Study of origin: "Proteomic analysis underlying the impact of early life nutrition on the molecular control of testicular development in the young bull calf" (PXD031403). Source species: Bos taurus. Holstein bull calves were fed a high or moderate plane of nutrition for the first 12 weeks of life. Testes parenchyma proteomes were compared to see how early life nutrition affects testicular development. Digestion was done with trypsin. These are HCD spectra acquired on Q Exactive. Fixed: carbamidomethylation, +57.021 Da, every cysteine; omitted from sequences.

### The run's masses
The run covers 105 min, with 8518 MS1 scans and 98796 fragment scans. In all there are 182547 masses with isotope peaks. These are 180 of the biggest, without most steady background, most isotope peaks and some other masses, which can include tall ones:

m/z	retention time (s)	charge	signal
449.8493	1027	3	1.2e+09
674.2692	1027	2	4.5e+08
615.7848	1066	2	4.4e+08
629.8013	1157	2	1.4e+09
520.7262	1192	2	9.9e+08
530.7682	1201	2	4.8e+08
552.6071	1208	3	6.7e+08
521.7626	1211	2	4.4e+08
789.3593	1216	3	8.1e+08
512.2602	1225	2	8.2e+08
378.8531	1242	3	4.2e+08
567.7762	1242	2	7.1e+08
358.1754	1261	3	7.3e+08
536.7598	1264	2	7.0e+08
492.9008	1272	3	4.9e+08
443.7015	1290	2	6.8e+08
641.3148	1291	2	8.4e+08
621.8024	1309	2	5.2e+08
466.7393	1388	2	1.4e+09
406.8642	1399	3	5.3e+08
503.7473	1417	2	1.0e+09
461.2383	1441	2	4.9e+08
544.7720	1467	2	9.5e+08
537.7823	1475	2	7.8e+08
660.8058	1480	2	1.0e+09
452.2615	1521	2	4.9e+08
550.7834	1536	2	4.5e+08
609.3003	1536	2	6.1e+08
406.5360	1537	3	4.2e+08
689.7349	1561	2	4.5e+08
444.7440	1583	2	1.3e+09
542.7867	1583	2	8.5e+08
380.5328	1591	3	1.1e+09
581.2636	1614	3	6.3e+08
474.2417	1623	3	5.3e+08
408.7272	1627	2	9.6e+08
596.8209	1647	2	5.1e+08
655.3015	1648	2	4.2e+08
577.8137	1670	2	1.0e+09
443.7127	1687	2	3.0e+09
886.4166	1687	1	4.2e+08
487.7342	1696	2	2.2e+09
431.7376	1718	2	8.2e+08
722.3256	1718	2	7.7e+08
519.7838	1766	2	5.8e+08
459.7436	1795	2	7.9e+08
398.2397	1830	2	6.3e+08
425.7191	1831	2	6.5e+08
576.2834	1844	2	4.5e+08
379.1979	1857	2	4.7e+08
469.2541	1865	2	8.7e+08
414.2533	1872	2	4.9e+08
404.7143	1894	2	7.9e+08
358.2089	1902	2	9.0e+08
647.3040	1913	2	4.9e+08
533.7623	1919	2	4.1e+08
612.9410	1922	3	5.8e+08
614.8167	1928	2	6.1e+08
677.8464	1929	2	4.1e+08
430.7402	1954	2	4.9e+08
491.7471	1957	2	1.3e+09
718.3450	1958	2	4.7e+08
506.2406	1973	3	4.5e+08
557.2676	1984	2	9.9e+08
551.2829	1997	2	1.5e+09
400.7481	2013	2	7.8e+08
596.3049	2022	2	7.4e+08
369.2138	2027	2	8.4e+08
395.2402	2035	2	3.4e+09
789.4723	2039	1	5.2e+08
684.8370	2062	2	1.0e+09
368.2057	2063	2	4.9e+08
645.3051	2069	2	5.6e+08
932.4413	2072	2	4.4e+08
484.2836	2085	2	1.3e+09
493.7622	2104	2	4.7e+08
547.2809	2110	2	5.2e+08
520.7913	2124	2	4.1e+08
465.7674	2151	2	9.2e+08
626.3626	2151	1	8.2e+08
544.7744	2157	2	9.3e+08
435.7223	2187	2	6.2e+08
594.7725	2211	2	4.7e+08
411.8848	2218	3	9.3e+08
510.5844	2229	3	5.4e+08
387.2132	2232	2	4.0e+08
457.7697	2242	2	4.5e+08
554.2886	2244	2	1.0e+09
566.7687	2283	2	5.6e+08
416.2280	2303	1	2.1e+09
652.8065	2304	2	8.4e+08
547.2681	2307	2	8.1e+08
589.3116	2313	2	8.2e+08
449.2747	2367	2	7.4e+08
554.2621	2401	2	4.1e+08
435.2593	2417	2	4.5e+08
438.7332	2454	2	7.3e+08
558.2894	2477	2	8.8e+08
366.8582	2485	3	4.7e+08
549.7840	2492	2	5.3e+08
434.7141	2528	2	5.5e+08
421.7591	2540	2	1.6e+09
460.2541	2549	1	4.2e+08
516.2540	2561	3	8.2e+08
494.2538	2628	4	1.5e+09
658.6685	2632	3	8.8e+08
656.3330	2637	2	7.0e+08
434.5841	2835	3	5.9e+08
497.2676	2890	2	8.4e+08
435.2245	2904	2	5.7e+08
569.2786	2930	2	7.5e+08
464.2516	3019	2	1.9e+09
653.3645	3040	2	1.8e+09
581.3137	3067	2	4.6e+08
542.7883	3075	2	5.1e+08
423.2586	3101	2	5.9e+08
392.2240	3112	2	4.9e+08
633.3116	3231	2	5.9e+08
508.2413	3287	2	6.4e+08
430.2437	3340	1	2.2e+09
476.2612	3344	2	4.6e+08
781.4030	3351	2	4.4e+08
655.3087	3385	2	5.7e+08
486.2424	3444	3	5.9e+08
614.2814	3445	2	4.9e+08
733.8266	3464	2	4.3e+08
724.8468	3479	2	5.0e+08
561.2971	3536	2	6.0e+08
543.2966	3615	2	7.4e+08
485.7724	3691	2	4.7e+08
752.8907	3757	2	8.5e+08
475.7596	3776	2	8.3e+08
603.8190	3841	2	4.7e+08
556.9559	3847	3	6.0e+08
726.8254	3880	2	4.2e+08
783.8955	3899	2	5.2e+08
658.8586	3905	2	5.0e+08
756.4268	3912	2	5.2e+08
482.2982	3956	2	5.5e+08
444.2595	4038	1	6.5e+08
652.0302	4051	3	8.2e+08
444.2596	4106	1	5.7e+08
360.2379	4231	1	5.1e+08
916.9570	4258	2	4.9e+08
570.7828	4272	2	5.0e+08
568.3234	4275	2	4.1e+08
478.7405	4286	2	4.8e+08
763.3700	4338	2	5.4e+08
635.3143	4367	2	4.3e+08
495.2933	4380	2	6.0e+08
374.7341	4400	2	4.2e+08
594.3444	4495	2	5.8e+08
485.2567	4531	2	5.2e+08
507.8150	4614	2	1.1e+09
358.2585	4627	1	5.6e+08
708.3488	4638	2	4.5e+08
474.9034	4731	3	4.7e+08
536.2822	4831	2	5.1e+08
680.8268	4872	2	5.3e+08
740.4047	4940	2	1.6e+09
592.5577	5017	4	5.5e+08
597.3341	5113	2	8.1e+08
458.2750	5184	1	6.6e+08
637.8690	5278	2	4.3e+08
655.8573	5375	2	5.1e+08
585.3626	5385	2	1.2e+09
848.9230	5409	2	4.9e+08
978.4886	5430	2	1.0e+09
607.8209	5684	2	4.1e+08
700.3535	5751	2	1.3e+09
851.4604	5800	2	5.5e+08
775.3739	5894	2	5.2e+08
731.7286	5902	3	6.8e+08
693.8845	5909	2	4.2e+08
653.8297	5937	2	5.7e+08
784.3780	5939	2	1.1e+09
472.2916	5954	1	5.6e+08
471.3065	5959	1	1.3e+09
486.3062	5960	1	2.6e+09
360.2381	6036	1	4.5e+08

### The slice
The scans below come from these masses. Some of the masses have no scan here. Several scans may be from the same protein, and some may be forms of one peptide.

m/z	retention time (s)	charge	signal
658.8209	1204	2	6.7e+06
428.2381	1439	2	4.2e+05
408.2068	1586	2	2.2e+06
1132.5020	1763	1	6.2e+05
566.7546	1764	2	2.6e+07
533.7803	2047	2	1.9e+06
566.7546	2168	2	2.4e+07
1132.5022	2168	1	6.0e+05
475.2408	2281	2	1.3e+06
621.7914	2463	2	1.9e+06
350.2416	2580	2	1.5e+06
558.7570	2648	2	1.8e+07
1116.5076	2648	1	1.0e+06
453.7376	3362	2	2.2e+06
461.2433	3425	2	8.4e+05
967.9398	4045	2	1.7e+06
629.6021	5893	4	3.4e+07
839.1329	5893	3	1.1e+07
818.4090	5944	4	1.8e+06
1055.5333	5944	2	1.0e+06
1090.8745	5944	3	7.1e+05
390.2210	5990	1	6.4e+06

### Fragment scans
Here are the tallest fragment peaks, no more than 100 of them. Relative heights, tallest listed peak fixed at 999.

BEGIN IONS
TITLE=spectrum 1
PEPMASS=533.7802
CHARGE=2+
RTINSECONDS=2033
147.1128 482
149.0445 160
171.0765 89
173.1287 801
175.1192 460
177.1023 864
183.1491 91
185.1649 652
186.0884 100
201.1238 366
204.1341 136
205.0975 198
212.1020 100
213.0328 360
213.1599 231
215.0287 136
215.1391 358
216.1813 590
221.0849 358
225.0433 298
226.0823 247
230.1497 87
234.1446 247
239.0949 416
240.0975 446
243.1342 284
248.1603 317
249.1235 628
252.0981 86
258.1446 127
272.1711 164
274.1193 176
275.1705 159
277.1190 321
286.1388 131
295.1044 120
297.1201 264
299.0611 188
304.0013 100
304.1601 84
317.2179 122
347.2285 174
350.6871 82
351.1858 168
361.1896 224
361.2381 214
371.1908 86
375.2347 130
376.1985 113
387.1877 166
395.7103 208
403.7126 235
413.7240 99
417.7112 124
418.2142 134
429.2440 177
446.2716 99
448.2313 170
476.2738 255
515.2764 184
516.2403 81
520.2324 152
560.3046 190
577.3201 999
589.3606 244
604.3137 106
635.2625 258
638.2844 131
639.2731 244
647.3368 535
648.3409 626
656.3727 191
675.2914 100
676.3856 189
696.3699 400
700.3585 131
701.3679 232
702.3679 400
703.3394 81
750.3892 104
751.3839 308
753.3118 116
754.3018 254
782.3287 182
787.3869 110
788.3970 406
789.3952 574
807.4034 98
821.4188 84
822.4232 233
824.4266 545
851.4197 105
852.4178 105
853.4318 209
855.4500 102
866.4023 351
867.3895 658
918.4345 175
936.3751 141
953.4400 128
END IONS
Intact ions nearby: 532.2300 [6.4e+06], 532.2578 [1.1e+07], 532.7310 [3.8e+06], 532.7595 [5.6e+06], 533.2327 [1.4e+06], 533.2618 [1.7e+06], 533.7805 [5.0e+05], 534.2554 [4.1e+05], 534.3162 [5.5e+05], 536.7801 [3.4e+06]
Identified fragments: 824.4266 y7+; 175.1192 y1+; 696.3699 y6+; 215.1391 a2+; 243.1342 b2+; 403.7126 y7-H2O++; 429.2440 y4-NH3+; 375.2347 y3+; 675.2914 b6-NH3+; 446.2716 y4+; 807.4034 y7-NH3+; 371.1908 b3+; 516.2403 b4-H2O+
Potential peptides: {"LEQYSASIR": "probable, 90%"}

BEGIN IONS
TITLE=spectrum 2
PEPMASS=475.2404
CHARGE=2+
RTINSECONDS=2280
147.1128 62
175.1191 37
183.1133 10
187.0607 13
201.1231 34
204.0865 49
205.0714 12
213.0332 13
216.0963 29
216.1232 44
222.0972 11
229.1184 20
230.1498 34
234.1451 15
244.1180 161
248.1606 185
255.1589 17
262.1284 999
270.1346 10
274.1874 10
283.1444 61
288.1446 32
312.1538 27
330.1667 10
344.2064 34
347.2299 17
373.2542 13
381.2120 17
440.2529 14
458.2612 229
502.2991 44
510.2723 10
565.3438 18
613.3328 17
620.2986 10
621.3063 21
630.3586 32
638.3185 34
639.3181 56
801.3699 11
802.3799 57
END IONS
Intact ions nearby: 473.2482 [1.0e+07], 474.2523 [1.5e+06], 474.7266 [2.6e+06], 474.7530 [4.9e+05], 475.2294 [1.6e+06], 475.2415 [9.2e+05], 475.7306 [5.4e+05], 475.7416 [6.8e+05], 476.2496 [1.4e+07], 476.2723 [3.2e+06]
Identified fragments: 502.2991 y4+; 175.1191 y1+; 630.3586 y5+; 613.3328 y5-NH3+; 373.2542 y3+; 274.1874 y2+
Potential peptides: {"GDFQEVVR": "probable, 90%"}

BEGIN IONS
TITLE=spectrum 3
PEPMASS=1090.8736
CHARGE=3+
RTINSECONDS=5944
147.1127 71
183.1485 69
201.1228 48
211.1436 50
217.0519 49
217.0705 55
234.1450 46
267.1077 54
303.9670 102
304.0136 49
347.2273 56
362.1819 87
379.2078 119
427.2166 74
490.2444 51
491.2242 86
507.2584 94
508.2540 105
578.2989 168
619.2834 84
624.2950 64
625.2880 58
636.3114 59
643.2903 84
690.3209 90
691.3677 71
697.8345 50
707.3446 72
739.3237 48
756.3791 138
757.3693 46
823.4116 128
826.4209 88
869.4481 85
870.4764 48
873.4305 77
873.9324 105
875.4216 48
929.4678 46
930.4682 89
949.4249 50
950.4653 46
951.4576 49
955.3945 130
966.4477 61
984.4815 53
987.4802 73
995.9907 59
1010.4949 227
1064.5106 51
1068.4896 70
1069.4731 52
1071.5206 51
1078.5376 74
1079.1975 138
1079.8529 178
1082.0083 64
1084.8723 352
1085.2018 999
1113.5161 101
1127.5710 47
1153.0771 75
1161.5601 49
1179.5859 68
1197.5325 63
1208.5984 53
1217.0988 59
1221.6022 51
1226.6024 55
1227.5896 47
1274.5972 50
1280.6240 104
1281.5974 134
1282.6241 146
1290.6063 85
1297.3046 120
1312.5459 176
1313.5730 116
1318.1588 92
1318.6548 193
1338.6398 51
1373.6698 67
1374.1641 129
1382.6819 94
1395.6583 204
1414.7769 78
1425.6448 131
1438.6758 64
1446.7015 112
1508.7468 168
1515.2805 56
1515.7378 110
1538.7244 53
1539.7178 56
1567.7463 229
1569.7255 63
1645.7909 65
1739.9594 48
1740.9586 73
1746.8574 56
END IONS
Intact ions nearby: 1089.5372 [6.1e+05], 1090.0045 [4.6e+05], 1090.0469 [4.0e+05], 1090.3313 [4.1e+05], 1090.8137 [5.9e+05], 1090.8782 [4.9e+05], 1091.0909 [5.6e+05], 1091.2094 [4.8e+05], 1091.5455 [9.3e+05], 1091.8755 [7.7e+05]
Identified fragments: 1085.2018 precursor-NH3+++; 1084.8723 precursor-H2O+++; 1010.4949 y26+++; 1395.6583 y12+; 1318.6548 y23++ 13C; 1508.7468 y13+; 578.2989 y5+; 1282.6241 y22++; 1281.5974 b22-H2O++; 1374.1641 b24-NH3++; 823.4116 y14++; 379.2078 b3+; 1446.7015 y25++; 508.2540 b4+; 873.9324 y15++; 1280.6240 y11+; 1113.5161 b9+; 507.2584 y4+; 1382.6819 b24++; 1318.1588 y23++; 690.3209 b6-NH3+; 930.4682 y16++; 362.1819 b3-NH3+; 491.2242 b4-NH3+; 1290.6063 b22++; 619.2834 b5-NH3+; 873.4305 b15-NH3++; 1153.0771 y20++; 1078.5376 y9+; 987.4802 b17-NH3++; 707.3446 b6+; 147.1127 y1+; 691.3677 y6+; 1179.5859 y10+; 1373.6698 b24-H2O++; 1645.7909 y14+; 966.4477 b8+; 995.9907 b17++; 636.3114 b5+; 1217.0988 y21++; 347.2273 y3+; 1746.8574 y15+; 267.1077 internal HE; 1208.5984 y21-NH3++; 1338.6398 b23-NH3++; 490.2444 b4-H2O+; 697.8345 b12-NH3++; 949.4249 b8-NH3+; 1161.5601 y10-H2O+; 201.1228 internal SL; 950.4653 y8+; 929.4678 b16-H2O++
Potential peptides: {"QLHEQAMQFGQLLTHLDTTQQMIACSLK": "secure, 99%"}

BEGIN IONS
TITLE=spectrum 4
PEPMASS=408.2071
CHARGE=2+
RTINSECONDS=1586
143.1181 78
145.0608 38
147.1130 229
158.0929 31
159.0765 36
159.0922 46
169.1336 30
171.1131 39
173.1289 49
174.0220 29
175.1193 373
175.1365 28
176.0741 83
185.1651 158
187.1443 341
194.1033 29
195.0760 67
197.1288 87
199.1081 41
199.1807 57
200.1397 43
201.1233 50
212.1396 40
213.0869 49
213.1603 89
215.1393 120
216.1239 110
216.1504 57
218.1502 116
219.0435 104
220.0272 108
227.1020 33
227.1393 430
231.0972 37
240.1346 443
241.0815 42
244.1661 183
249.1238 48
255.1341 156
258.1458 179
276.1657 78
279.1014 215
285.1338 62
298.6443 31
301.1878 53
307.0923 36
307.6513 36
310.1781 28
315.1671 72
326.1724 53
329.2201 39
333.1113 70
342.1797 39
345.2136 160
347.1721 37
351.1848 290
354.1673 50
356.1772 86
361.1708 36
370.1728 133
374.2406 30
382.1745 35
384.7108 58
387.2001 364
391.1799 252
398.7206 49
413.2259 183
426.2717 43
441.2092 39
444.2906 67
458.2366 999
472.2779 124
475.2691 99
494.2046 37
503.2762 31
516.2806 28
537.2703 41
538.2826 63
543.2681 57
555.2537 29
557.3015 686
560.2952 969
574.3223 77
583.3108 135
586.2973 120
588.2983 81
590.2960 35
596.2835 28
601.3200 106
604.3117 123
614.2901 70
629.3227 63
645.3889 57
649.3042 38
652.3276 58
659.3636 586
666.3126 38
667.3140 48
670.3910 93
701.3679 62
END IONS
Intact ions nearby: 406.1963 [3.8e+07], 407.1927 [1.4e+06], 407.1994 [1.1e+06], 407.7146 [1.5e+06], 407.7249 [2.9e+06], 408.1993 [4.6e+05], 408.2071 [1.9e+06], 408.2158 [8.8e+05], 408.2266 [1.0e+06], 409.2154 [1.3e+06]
Identified fragments: 458.2366 y4-NH3+; 387.2001 y3-NH3+; 351.1848 y6++; 147.1130 y1+; 604.3117 y5+; 586.2973 y5-H2O+; 218.1502 y2+; 475.2691 y4+; 195.0760 b2-NH3+; 701.3679 y6+; 201.1233 y2-NH3+; 159.0922 immonium W; 200.1397 y2-H2O+; 342.1797 y6-H2O++; 555.2537 internal PEAWA
Potential peptides: {"NPEAWAK": "secure, 98%"}

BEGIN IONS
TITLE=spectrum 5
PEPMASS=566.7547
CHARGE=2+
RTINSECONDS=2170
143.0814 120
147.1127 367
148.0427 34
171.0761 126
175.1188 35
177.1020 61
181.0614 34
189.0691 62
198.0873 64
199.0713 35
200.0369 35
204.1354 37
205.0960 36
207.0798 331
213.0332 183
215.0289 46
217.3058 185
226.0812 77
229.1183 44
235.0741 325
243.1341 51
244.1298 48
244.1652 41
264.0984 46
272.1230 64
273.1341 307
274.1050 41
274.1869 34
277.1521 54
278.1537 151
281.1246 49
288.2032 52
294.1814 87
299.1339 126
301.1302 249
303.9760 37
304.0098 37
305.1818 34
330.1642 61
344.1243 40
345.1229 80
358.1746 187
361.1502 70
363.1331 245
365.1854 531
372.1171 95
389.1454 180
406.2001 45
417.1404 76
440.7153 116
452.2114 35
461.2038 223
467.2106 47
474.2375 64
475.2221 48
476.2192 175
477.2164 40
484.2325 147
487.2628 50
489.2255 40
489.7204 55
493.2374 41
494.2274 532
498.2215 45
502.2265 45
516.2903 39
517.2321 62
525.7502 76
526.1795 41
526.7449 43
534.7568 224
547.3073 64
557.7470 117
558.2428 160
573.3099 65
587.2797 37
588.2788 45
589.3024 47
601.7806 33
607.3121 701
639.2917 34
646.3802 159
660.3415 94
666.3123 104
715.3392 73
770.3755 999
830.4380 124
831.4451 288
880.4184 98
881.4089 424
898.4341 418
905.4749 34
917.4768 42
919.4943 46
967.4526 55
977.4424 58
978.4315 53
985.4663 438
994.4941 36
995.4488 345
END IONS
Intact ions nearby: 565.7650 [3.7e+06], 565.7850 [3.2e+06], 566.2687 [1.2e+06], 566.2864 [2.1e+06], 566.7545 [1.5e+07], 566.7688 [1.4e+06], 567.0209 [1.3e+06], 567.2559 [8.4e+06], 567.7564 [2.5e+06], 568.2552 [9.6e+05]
Identified fragments: 770.3755 y6+; 607.3121 y5+; 494.2274 y4+; 365.1854 y3+; 985.4663 y8+; 881.4089 y7-NH3+; 898.4341 y7+; 147.1127 y1+; 207.0798 a2+; 235.0741 b2+; 363.1331 b3+; 534.7568 precursor-CH4SO++; 461.2038 internal LESM; 476.2192 y4-H2O+; 558.2428 precursor-NH3++; 278.1537 y2+; 484.2325 y8-H2O++; 299.1339 b3-CH4SO+; 171.0761 b2-CH4SO+; 557.7470 precursor-H2O++; 440.7153 y7-H2O++; 880.4184 y7-H2O+; 345.1229 b3-H2O+; 330.1642 internal LES; 967.4526 y8-H2O+; 277.1521 internal YL; 243.1341 internal LE; 589.3024 y5-H2O+; 406.2001 internal YLE; 493.2374 y8++
Potential peptides: {"M[Oxidation]SQYLESMK": "secure, 99%"}

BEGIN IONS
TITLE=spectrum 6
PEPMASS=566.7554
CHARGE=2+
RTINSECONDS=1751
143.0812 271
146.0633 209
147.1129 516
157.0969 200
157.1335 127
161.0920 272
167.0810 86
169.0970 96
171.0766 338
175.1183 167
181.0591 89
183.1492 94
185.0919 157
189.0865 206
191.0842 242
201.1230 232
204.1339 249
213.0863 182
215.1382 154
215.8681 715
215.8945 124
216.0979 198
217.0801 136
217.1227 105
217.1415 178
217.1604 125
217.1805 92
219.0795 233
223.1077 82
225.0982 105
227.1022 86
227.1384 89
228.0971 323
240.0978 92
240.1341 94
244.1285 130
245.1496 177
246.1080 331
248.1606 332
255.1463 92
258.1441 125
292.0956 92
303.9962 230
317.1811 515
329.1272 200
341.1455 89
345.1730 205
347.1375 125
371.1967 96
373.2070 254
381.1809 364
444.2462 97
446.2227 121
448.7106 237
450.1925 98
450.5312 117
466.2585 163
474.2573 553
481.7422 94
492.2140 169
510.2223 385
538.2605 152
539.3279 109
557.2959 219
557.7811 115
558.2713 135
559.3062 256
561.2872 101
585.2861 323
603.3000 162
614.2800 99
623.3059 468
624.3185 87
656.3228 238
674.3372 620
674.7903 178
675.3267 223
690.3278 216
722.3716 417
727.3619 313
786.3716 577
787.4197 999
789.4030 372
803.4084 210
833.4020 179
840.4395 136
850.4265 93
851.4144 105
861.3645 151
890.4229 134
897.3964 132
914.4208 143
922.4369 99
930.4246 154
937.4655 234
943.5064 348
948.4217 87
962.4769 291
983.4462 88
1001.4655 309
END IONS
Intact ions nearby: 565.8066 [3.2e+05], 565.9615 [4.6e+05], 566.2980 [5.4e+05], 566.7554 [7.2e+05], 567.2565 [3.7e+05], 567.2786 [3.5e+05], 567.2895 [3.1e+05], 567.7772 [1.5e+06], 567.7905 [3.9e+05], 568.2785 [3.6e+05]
Identified fragments: 786.3716 y6+; 147.1129 y1+; 317.1811 y3-CH4SO+; 623.3059 y5+; 722.3716 y6-CH4SO+; 510.2223 y4+; 381.1809 y3+; 1001.4655 y8+; 559.3062 y5-CH4SO+; 191.0842 a2+; 448.7106 y7-H2O++; 937.4655 y8-CH4SO+; 219.0795 b2+; 329.1272 b3-H2O+; 492.2140 y4-H2O+; 914.4208 y7+; 897.3964 y7-NH3+; 347.1375 b3+; 446.2227 y4-CH4SO+; 850.4265 y7-CH4SO+; 983.4462 y8-H2O+
Potential peptides: {"MSQYLESM[Oxidation]K": "secure, 99%"}

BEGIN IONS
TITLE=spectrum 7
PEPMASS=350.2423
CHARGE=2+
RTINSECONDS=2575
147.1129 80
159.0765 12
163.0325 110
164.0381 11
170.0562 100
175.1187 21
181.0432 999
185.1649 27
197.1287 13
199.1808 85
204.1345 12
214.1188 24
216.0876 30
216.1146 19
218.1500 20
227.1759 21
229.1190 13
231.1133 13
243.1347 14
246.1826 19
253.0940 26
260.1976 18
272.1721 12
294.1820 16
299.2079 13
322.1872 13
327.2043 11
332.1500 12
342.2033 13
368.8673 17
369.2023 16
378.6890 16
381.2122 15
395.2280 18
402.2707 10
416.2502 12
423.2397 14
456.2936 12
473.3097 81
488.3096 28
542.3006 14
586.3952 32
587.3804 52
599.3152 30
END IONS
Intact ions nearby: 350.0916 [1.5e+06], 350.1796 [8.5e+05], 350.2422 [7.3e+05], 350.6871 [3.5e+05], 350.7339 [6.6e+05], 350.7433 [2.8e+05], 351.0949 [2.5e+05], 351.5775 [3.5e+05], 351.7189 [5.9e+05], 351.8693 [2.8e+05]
Identified fragments: 199.1808 a2+; 473.3097 y5+; 147.1129 y1+; 586.3952 y6+; 227.1759 b2+; 260.1976 y2+; 402.2707 y4+
Potential peptides: {"LLAAALK": "favoured, 75%", "ILAAAIK": "outside chance, 20%"}

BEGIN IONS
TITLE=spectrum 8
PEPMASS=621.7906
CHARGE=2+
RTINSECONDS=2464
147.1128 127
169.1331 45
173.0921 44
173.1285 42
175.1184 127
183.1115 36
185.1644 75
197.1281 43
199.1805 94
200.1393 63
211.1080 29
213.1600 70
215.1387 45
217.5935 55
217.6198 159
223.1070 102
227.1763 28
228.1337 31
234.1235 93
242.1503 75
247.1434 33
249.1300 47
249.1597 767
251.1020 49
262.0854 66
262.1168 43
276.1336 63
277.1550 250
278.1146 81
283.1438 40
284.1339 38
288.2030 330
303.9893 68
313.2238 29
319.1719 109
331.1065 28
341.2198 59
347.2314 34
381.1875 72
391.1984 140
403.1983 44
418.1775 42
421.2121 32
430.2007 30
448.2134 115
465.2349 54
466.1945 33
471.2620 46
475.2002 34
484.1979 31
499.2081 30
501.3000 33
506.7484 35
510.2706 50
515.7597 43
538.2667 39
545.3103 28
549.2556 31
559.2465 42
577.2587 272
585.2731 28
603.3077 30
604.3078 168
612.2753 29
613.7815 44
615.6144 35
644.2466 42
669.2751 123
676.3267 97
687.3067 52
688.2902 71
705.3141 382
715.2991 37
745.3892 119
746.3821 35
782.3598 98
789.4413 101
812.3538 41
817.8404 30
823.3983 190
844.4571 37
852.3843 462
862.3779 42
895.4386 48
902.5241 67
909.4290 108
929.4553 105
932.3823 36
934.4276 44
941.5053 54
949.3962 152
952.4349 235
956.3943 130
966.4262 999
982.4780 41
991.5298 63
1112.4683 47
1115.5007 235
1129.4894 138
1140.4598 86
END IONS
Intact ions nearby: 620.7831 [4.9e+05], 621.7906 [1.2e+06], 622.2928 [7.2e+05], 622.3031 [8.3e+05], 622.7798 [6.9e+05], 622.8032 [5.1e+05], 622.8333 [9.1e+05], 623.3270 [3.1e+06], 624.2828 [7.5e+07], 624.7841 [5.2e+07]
Identified fragments: 966.4262 y8+; 249.1597 a2+; 852.3843 y7+; 705.3141 y6+; 577.2587 y5+; 277.1550 b2+; 949.3962 y8-NH3+; 391.1984 b3+; 1129.4894 y9+; 175.1184 y1+; 448.2134 y4+; 319.1719 y3+; 234.1235 internal NF-CO; 278.1146 internal YN; 688.2902 y6-NH3+; 276.1336 internal FQ; 687.3067 y6-H2O+; 510.2706 a4+; 1112.4683 y9-NH3+; 262.1168 internal NF; 559.2465 y5-H2O+; 418.1775 y7-NH3++; 538.2667 b4+; 475.2002 y8-NH3++; 430.2007 y4-H2O+
Potential peptides: {"LYNFQEEGSR": "secure, 99%"}

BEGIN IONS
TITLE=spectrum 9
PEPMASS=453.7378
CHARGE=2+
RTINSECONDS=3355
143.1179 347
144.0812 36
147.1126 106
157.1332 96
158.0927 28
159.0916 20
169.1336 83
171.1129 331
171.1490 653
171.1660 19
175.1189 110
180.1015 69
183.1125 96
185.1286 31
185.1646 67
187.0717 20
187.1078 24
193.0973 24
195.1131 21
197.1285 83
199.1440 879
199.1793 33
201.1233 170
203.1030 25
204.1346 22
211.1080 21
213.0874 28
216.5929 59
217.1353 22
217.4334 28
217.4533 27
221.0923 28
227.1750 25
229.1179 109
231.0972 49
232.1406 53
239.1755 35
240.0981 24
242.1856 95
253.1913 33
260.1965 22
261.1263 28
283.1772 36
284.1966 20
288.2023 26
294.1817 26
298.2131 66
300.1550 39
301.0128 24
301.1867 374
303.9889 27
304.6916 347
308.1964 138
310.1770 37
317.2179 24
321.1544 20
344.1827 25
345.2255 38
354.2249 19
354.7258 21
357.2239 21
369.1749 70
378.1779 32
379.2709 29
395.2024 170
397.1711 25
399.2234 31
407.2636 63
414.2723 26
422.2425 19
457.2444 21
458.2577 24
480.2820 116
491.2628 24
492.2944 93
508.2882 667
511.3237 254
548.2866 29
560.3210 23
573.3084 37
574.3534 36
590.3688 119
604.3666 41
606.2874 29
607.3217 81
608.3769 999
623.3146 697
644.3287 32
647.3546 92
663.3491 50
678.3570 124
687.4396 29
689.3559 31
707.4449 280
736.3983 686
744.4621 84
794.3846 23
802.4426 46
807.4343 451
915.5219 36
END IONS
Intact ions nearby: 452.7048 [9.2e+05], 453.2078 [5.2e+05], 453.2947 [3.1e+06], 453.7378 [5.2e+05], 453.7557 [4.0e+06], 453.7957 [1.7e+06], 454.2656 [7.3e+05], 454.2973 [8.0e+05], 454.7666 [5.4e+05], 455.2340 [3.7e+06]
Identified fragments: 201.1233 a2+; 678.3570 y6+; 175.1189 y1+; 229.1179 b2+; 492.2944 y4+; 607.3217 y5+; 232.1406 y2+; 300.1550 b3+; 345.2255 y3+; 158.0927 y1-NH3+; 397.1711 b4-H2O+; 211.1080 b2-H2O+
Potential peptides: {"EVADFLGR": "probable, 90%"}
Further peaks fit a co-eluting peptide: VVVPPLPGK [z=2] - 147.1126 y1+; 199.1440 b2+; 204.1346 y2+; 298.2131 b3+; 301.1867 y3+; 414.2723 y4+; 511.3237 y5+; 608.3769 y6+; 707.4449 y7+

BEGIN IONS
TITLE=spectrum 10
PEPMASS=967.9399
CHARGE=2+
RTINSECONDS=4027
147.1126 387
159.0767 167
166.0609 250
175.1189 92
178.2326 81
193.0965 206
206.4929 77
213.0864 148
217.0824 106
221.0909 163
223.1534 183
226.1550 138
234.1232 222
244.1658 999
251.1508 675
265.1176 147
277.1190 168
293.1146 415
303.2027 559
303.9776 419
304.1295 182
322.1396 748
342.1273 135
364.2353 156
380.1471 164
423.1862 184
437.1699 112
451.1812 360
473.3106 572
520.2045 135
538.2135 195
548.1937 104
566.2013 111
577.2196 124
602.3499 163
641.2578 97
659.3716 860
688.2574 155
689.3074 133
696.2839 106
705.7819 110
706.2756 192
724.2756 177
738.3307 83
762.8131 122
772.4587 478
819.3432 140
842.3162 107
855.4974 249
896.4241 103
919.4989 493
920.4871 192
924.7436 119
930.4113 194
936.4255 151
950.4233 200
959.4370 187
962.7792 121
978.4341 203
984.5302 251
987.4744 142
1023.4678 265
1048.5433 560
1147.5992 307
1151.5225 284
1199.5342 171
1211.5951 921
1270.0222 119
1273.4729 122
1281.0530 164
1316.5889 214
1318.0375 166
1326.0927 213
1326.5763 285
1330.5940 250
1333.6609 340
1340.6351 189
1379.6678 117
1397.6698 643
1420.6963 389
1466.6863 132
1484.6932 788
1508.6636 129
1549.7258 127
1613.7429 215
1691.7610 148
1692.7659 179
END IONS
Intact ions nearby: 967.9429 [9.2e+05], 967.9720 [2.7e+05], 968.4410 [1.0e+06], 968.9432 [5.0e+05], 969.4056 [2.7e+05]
Identified fragments: 1211.5951 y11+; 659.3716 y7+; 1484.6932 y14+; 322.1396 b3+; 1397.6698 y13+; 473.3106 y5+; 1048.5433 y10+; 303.2027 y3+; 919.4989 y9+; 772.4587 y8+; 293.1146 internal YE; 1420.6963 y14-CH4SO+; 147.1126 y1+; 451.1812 b4+; 1333.6609 y13-CH4SO+; 1147.5992 y11-CH4SO+; 984.5302 y10-CH4SO+; 855.4974 y9-CH4SO+; 1613.7429 y15+; 193.0965 internal GY-CO; 538.2135 b5+; 706.2756 b7-H2O+; 1340.6351 y12+; 959.4370 precursor-NH3++; 423.1862 a4+; 304.1295 b3-H2O+; 724.2756 b7+; 159.0767 b2+; 380.1471 internal YES; 602.3499 y6+; 221.0909 internal GY; 265.1176 internal YE-CO; 520.2045 b5-H2O+; 1466.6863 y14-H2O+; 577.2196 b6-H2O+; 1379.6678 y13-H2O+; 437.1699 internal GYES; 217.0824 internal ES; 696.2839 a7+
Potential peptides: {"TGYESGEYEM[Oxidation]LGEGLGVK": "secure, 99%"}

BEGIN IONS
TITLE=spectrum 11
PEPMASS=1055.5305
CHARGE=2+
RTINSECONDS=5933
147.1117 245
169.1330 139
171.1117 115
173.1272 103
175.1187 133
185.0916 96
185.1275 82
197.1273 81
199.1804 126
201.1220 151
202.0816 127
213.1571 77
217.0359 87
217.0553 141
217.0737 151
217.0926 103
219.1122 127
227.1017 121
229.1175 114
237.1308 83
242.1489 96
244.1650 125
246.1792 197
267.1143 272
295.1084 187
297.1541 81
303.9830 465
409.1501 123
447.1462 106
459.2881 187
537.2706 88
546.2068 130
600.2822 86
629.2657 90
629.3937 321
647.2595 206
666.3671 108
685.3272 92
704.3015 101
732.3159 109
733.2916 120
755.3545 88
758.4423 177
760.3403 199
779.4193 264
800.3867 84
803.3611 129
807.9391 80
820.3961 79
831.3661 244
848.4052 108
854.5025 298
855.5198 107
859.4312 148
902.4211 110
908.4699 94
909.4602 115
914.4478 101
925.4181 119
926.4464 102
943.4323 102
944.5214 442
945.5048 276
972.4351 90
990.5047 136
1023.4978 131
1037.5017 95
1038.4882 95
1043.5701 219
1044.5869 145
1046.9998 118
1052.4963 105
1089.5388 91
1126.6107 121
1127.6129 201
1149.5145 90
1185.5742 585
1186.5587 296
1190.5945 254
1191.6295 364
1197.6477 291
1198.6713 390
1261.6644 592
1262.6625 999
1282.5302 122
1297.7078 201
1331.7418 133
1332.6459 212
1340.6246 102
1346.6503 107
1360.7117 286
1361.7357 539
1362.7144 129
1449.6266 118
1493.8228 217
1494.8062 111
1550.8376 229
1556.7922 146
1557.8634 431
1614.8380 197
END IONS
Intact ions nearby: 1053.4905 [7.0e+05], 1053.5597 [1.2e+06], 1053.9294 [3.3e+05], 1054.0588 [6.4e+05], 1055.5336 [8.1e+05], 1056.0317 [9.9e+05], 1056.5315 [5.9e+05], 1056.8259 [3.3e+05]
Identified fragments: nothing assigned
Potential peptides: no reliable match

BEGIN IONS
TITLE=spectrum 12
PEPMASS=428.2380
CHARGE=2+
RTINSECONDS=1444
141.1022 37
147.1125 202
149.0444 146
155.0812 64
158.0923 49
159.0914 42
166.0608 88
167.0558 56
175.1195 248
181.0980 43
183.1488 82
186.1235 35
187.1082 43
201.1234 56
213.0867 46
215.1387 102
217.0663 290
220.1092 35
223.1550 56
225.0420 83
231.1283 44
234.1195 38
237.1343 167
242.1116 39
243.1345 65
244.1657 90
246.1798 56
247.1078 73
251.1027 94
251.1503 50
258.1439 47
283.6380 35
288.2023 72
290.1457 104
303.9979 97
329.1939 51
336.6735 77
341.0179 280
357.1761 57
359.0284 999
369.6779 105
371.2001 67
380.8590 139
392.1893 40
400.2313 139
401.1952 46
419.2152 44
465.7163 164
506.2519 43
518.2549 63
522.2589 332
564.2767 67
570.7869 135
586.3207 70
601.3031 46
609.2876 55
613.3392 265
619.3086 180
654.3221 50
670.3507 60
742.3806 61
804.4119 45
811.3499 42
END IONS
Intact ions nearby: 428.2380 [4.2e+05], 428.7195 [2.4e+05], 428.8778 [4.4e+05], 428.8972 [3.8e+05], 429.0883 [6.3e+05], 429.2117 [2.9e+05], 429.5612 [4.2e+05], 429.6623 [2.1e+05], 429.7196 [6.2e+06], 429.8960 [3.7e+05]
Identified fragments: 613.3392 y6+; 175.1195 y1+; 400.2313 y4+; 215.1387 a2+; 243.1345 b2+; 742.3806 y7+; 357.1761 b3+; 329.1939 y3+; 158.0923 y1-NH3+
Potential peptides: {"LENVAGPR": "secure, 99%"}

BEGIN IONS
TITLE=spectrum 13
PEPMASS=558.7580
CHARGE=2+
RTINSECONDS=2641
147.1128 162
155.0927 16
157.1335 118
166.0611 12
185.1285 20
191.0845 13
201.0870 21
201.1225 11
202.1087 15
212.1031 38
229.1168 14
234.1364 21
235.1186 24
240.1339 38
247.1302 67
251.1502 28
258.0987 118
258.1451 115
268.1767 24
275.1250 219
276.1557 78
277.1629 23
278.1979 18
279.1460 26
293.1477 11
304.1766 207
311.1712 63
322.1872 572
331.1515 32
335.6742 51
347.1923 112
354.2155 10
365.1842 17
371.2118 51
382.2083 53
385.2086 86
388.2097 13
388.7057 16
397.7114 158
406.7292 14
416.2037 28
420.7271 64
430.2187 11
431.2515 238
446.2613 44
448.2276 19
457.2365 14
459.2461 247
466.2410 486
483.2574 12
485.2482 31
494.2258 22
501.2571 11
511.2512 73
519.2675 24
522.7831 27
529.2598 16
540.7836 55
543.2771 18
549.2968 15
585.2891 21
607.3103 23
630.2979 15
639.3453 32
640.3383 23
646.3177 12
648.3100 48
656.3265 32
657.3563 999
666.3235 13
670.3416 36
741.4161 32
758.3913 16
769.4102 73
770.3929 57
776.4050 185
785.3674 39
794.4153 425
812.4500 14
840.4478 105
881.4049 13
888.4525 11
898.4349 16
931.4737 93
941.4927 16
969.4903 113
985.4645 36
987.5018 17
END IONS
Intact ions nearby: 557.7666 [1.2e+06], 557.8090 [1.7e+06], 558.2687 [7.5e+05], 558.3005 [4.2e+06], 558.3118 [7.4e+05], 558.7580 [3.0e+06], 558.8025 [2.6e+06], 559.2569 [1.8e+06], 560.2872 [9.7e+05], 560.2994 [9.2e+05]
Compared with scan 5, this peptide measures about 15.99 Da lighter. Shared peaks include scan 5's y1+, y3+, y4+, y5+, y7+ and y8+.
Identified fragments: 147.1128 y1+; 985.4645 y8+; 607.3103 y5+; 494.2258 y4+; 365.1842 y3+; 898.4349 y7+; 881.4049 y7-NH3+; 191.0845 a2+
Potential peptides: {"MSQYLESMK": "probable, 90%"}

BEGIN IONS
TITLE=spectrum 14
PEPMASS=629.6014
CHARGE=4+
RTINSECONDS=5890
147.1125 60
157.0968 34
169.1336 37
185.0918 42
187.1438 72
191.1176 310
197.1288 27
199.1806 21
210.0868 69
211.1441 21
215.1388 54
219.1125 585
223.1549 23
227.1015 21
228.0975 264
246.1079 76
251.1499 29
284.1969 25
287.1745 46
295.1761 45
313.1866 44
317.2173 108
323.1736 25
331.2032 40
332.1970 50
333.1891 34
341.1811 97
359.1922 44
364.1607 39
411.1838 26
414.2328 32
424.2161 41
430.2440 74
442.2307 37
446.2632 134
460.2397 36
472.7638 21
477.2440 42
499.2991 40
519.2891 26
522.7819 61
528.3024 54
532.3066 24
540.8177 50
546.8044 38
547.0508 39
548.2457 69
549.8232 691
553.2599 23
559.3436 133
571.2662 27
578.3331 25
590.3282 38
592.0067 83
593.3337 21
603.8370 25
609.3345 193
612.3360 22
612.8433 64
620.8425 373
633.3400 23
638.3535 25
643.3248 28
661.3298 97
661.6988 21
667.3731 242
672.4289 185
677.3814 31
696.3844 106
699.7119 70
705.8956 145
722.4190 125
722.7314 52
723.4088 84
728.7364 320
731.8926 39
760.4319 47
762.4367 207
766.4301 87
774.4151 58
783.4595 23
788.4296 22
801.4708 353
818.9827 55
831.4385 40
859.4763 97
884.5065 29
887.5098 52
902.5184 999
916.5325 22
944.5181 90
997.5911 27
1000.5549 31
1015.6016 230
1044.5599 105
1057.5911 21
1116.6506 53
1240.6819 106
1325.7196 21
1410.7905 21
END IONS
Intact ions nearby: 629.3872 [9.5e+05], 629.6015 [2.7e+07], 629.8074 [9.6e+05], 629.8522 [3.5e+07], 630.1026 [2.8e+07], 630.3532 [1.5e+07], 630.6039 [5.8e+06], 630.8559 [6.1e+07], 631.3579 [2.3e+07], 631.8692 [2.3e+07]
Identified fragments: 219.1125 b2+; 620.8425 y11++; 728.7364 y20+++; 191.1176 a2+; 667.3731 y18+++; 762.4367 y14++; 609.3345 y5+; 705.8956 y13++; 722.4190 y6+; 1240.6819 y11+; 696.3844 y19+++; 1044.5599 y9+; 859.4763 y7+; 661.3298 internal PSPEHI; 766.4301 y21+++; 592.0067 y16+++; 430.2440 y7++; 548.2457 internal PSPEH; 522.7819 y9++; 818.9827 y15++; 887.5098 y16++; 332.1970 b3+; 477.2440 internal PEHI; 364.1607 internal PEH; 547.0508 y20++++ 13C; 590.3282 internal PEHIL; 546.8044 y20++++; 333.1891 y3+; 414.2328 y11+++; 677.3814 y12++; 1000.5549 y18++; 411.1838 internal PSPE; 284.1969 internal ILG; 638.3535 b12++; 612.3360 y11-NH3++; 1410.7905 y13+
Potential peptides: {"FALPSPEHILGLPVGQHIYLSAR": "secure, 99%"}

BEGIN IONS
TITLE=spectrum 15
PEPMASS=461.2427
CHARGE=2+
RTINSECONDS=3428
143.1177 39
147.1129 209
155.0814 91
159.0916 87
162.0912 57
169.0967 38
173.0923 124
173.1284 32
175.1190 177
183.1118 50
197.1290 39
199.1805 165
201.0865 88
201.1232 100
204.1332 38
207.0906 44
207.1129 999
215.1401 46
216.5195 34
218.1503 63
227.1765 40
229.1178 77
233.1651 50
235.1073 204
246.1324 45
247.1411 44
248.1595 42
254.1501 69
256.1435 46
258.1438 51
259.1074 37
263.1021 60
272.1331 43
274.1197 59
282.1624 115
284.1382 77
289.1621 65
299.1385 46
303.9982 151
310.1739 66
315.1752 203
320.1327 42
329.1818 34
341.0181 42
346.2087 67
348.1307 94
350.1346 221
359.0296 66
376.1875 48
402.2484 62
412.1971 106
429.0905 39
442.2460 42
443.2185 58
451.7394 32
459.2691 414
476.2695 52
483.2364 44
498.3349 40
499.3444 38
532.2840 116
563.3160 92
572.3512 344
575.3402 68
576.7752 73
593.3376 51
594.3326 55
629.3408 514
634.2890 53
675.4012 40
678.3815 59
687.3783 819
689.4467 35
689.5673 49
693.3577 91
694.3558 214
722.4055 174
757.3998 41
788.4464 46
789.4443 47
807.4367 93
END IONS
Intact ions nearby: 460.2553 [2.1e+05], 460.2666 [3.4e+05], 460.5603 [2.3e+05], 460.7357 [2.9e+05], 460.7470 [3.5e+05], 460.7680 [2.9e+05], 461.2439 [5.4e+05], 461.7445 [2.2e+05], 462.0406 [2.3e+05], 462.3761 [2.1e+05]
Identified fragments: 207.1129 a2+; 687.3783 y6+; 459.2691 y4+; 572.3512 y5+; 350.1346 b3+; 235.1073 b2+; 175.1190 y1+; 289.1621 y2+; 402.2484 y3+; 376.1875 internal FDL; 272.1331 y2-NH3+
Potential peptides: {"SFDLGINR": "secure, 99%"}

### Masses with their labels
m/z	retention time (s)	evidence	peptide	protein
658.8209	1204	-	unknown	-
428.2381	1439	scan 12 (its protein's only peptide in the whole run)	LENVAGPR	BAHD1 (rests on one peptide)
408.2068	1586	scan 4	NPEAWAK	INHCA
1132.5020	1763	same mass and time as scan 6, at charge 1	MSQYLESM[Oxidation]K	CYB5R3
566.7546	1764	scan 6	MSQYLESM[Oxidation]K	CYB5R3
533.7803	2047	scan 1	LEQYSASIR	APOBEC3H
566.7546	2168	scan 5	M[Oxidation]SQYLESMK	CYB5R3
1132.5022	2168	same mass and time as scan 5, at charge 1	M[Oxidation]SQYLESMK	CYB5R3
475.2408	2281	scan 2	GDFQEVVR	TBL2
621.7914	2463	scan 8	LYNFQEEGSR	APOBEC3H
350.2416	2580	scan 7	LLAAALK (I or L uncertain)	TBL2
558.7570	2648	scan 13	MSQYLESMK	CYB5R3
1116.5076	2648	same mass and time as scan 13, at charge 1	MSQYLESMK	CYB5R3
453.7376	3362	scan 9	EVADFLGR	APOBEC3H
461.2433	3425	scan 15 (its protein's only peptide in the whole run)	SFDLGINR	ENPP6 (rests on one peptide)
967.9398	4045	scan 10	TGYESGEYEM[Oxidation]LGEGLGVK	DCTN2
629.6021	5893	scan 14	FALPSPEHILGLPVGQHIYLSAR	CYB5R3
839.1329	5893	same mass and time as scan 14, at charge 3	FALPSPEHILGLPVGQHIYLSAR	CYB5R3
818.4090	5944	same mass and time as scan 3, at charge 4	QLHEQAMQFGQLLTHLDTTQQMIACSLK	DCTN2
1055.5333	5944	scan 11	unknown	-
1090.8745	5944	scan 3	QLHEQAMQFGQLLTHLDTTQQMIACSLK	DCTN2
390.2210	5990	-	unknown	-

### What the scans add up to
- Scans 1, 8 and 9: 3 peptides of single-stranded DNA cytosine deaminase (APOBEC3H, F1MP61). These scans cover residues 115-122, 135-144 and 365-373 of its 384 residues.
- Scans 2 and 7: 2 peptides of Transducin beta-like protein 2 (TBL2, Q0P5H6). These scans cover residues 81-87 and 264-271 of its 446 residues.
- Scans 3 and 10: 2 peptides of Dynactin subunit 2 (DCTN2, Q3ZCF0). These scans cover residues 79-96 and 340-367 of its 403 residues.
- Scans 5, 6, 13 and 14: 2 peptides of NADH-cytochrome b5 reductase 3 (CYB5R3, P07514). These scans cover residues 62-84 and 127-135 of its 301 residues.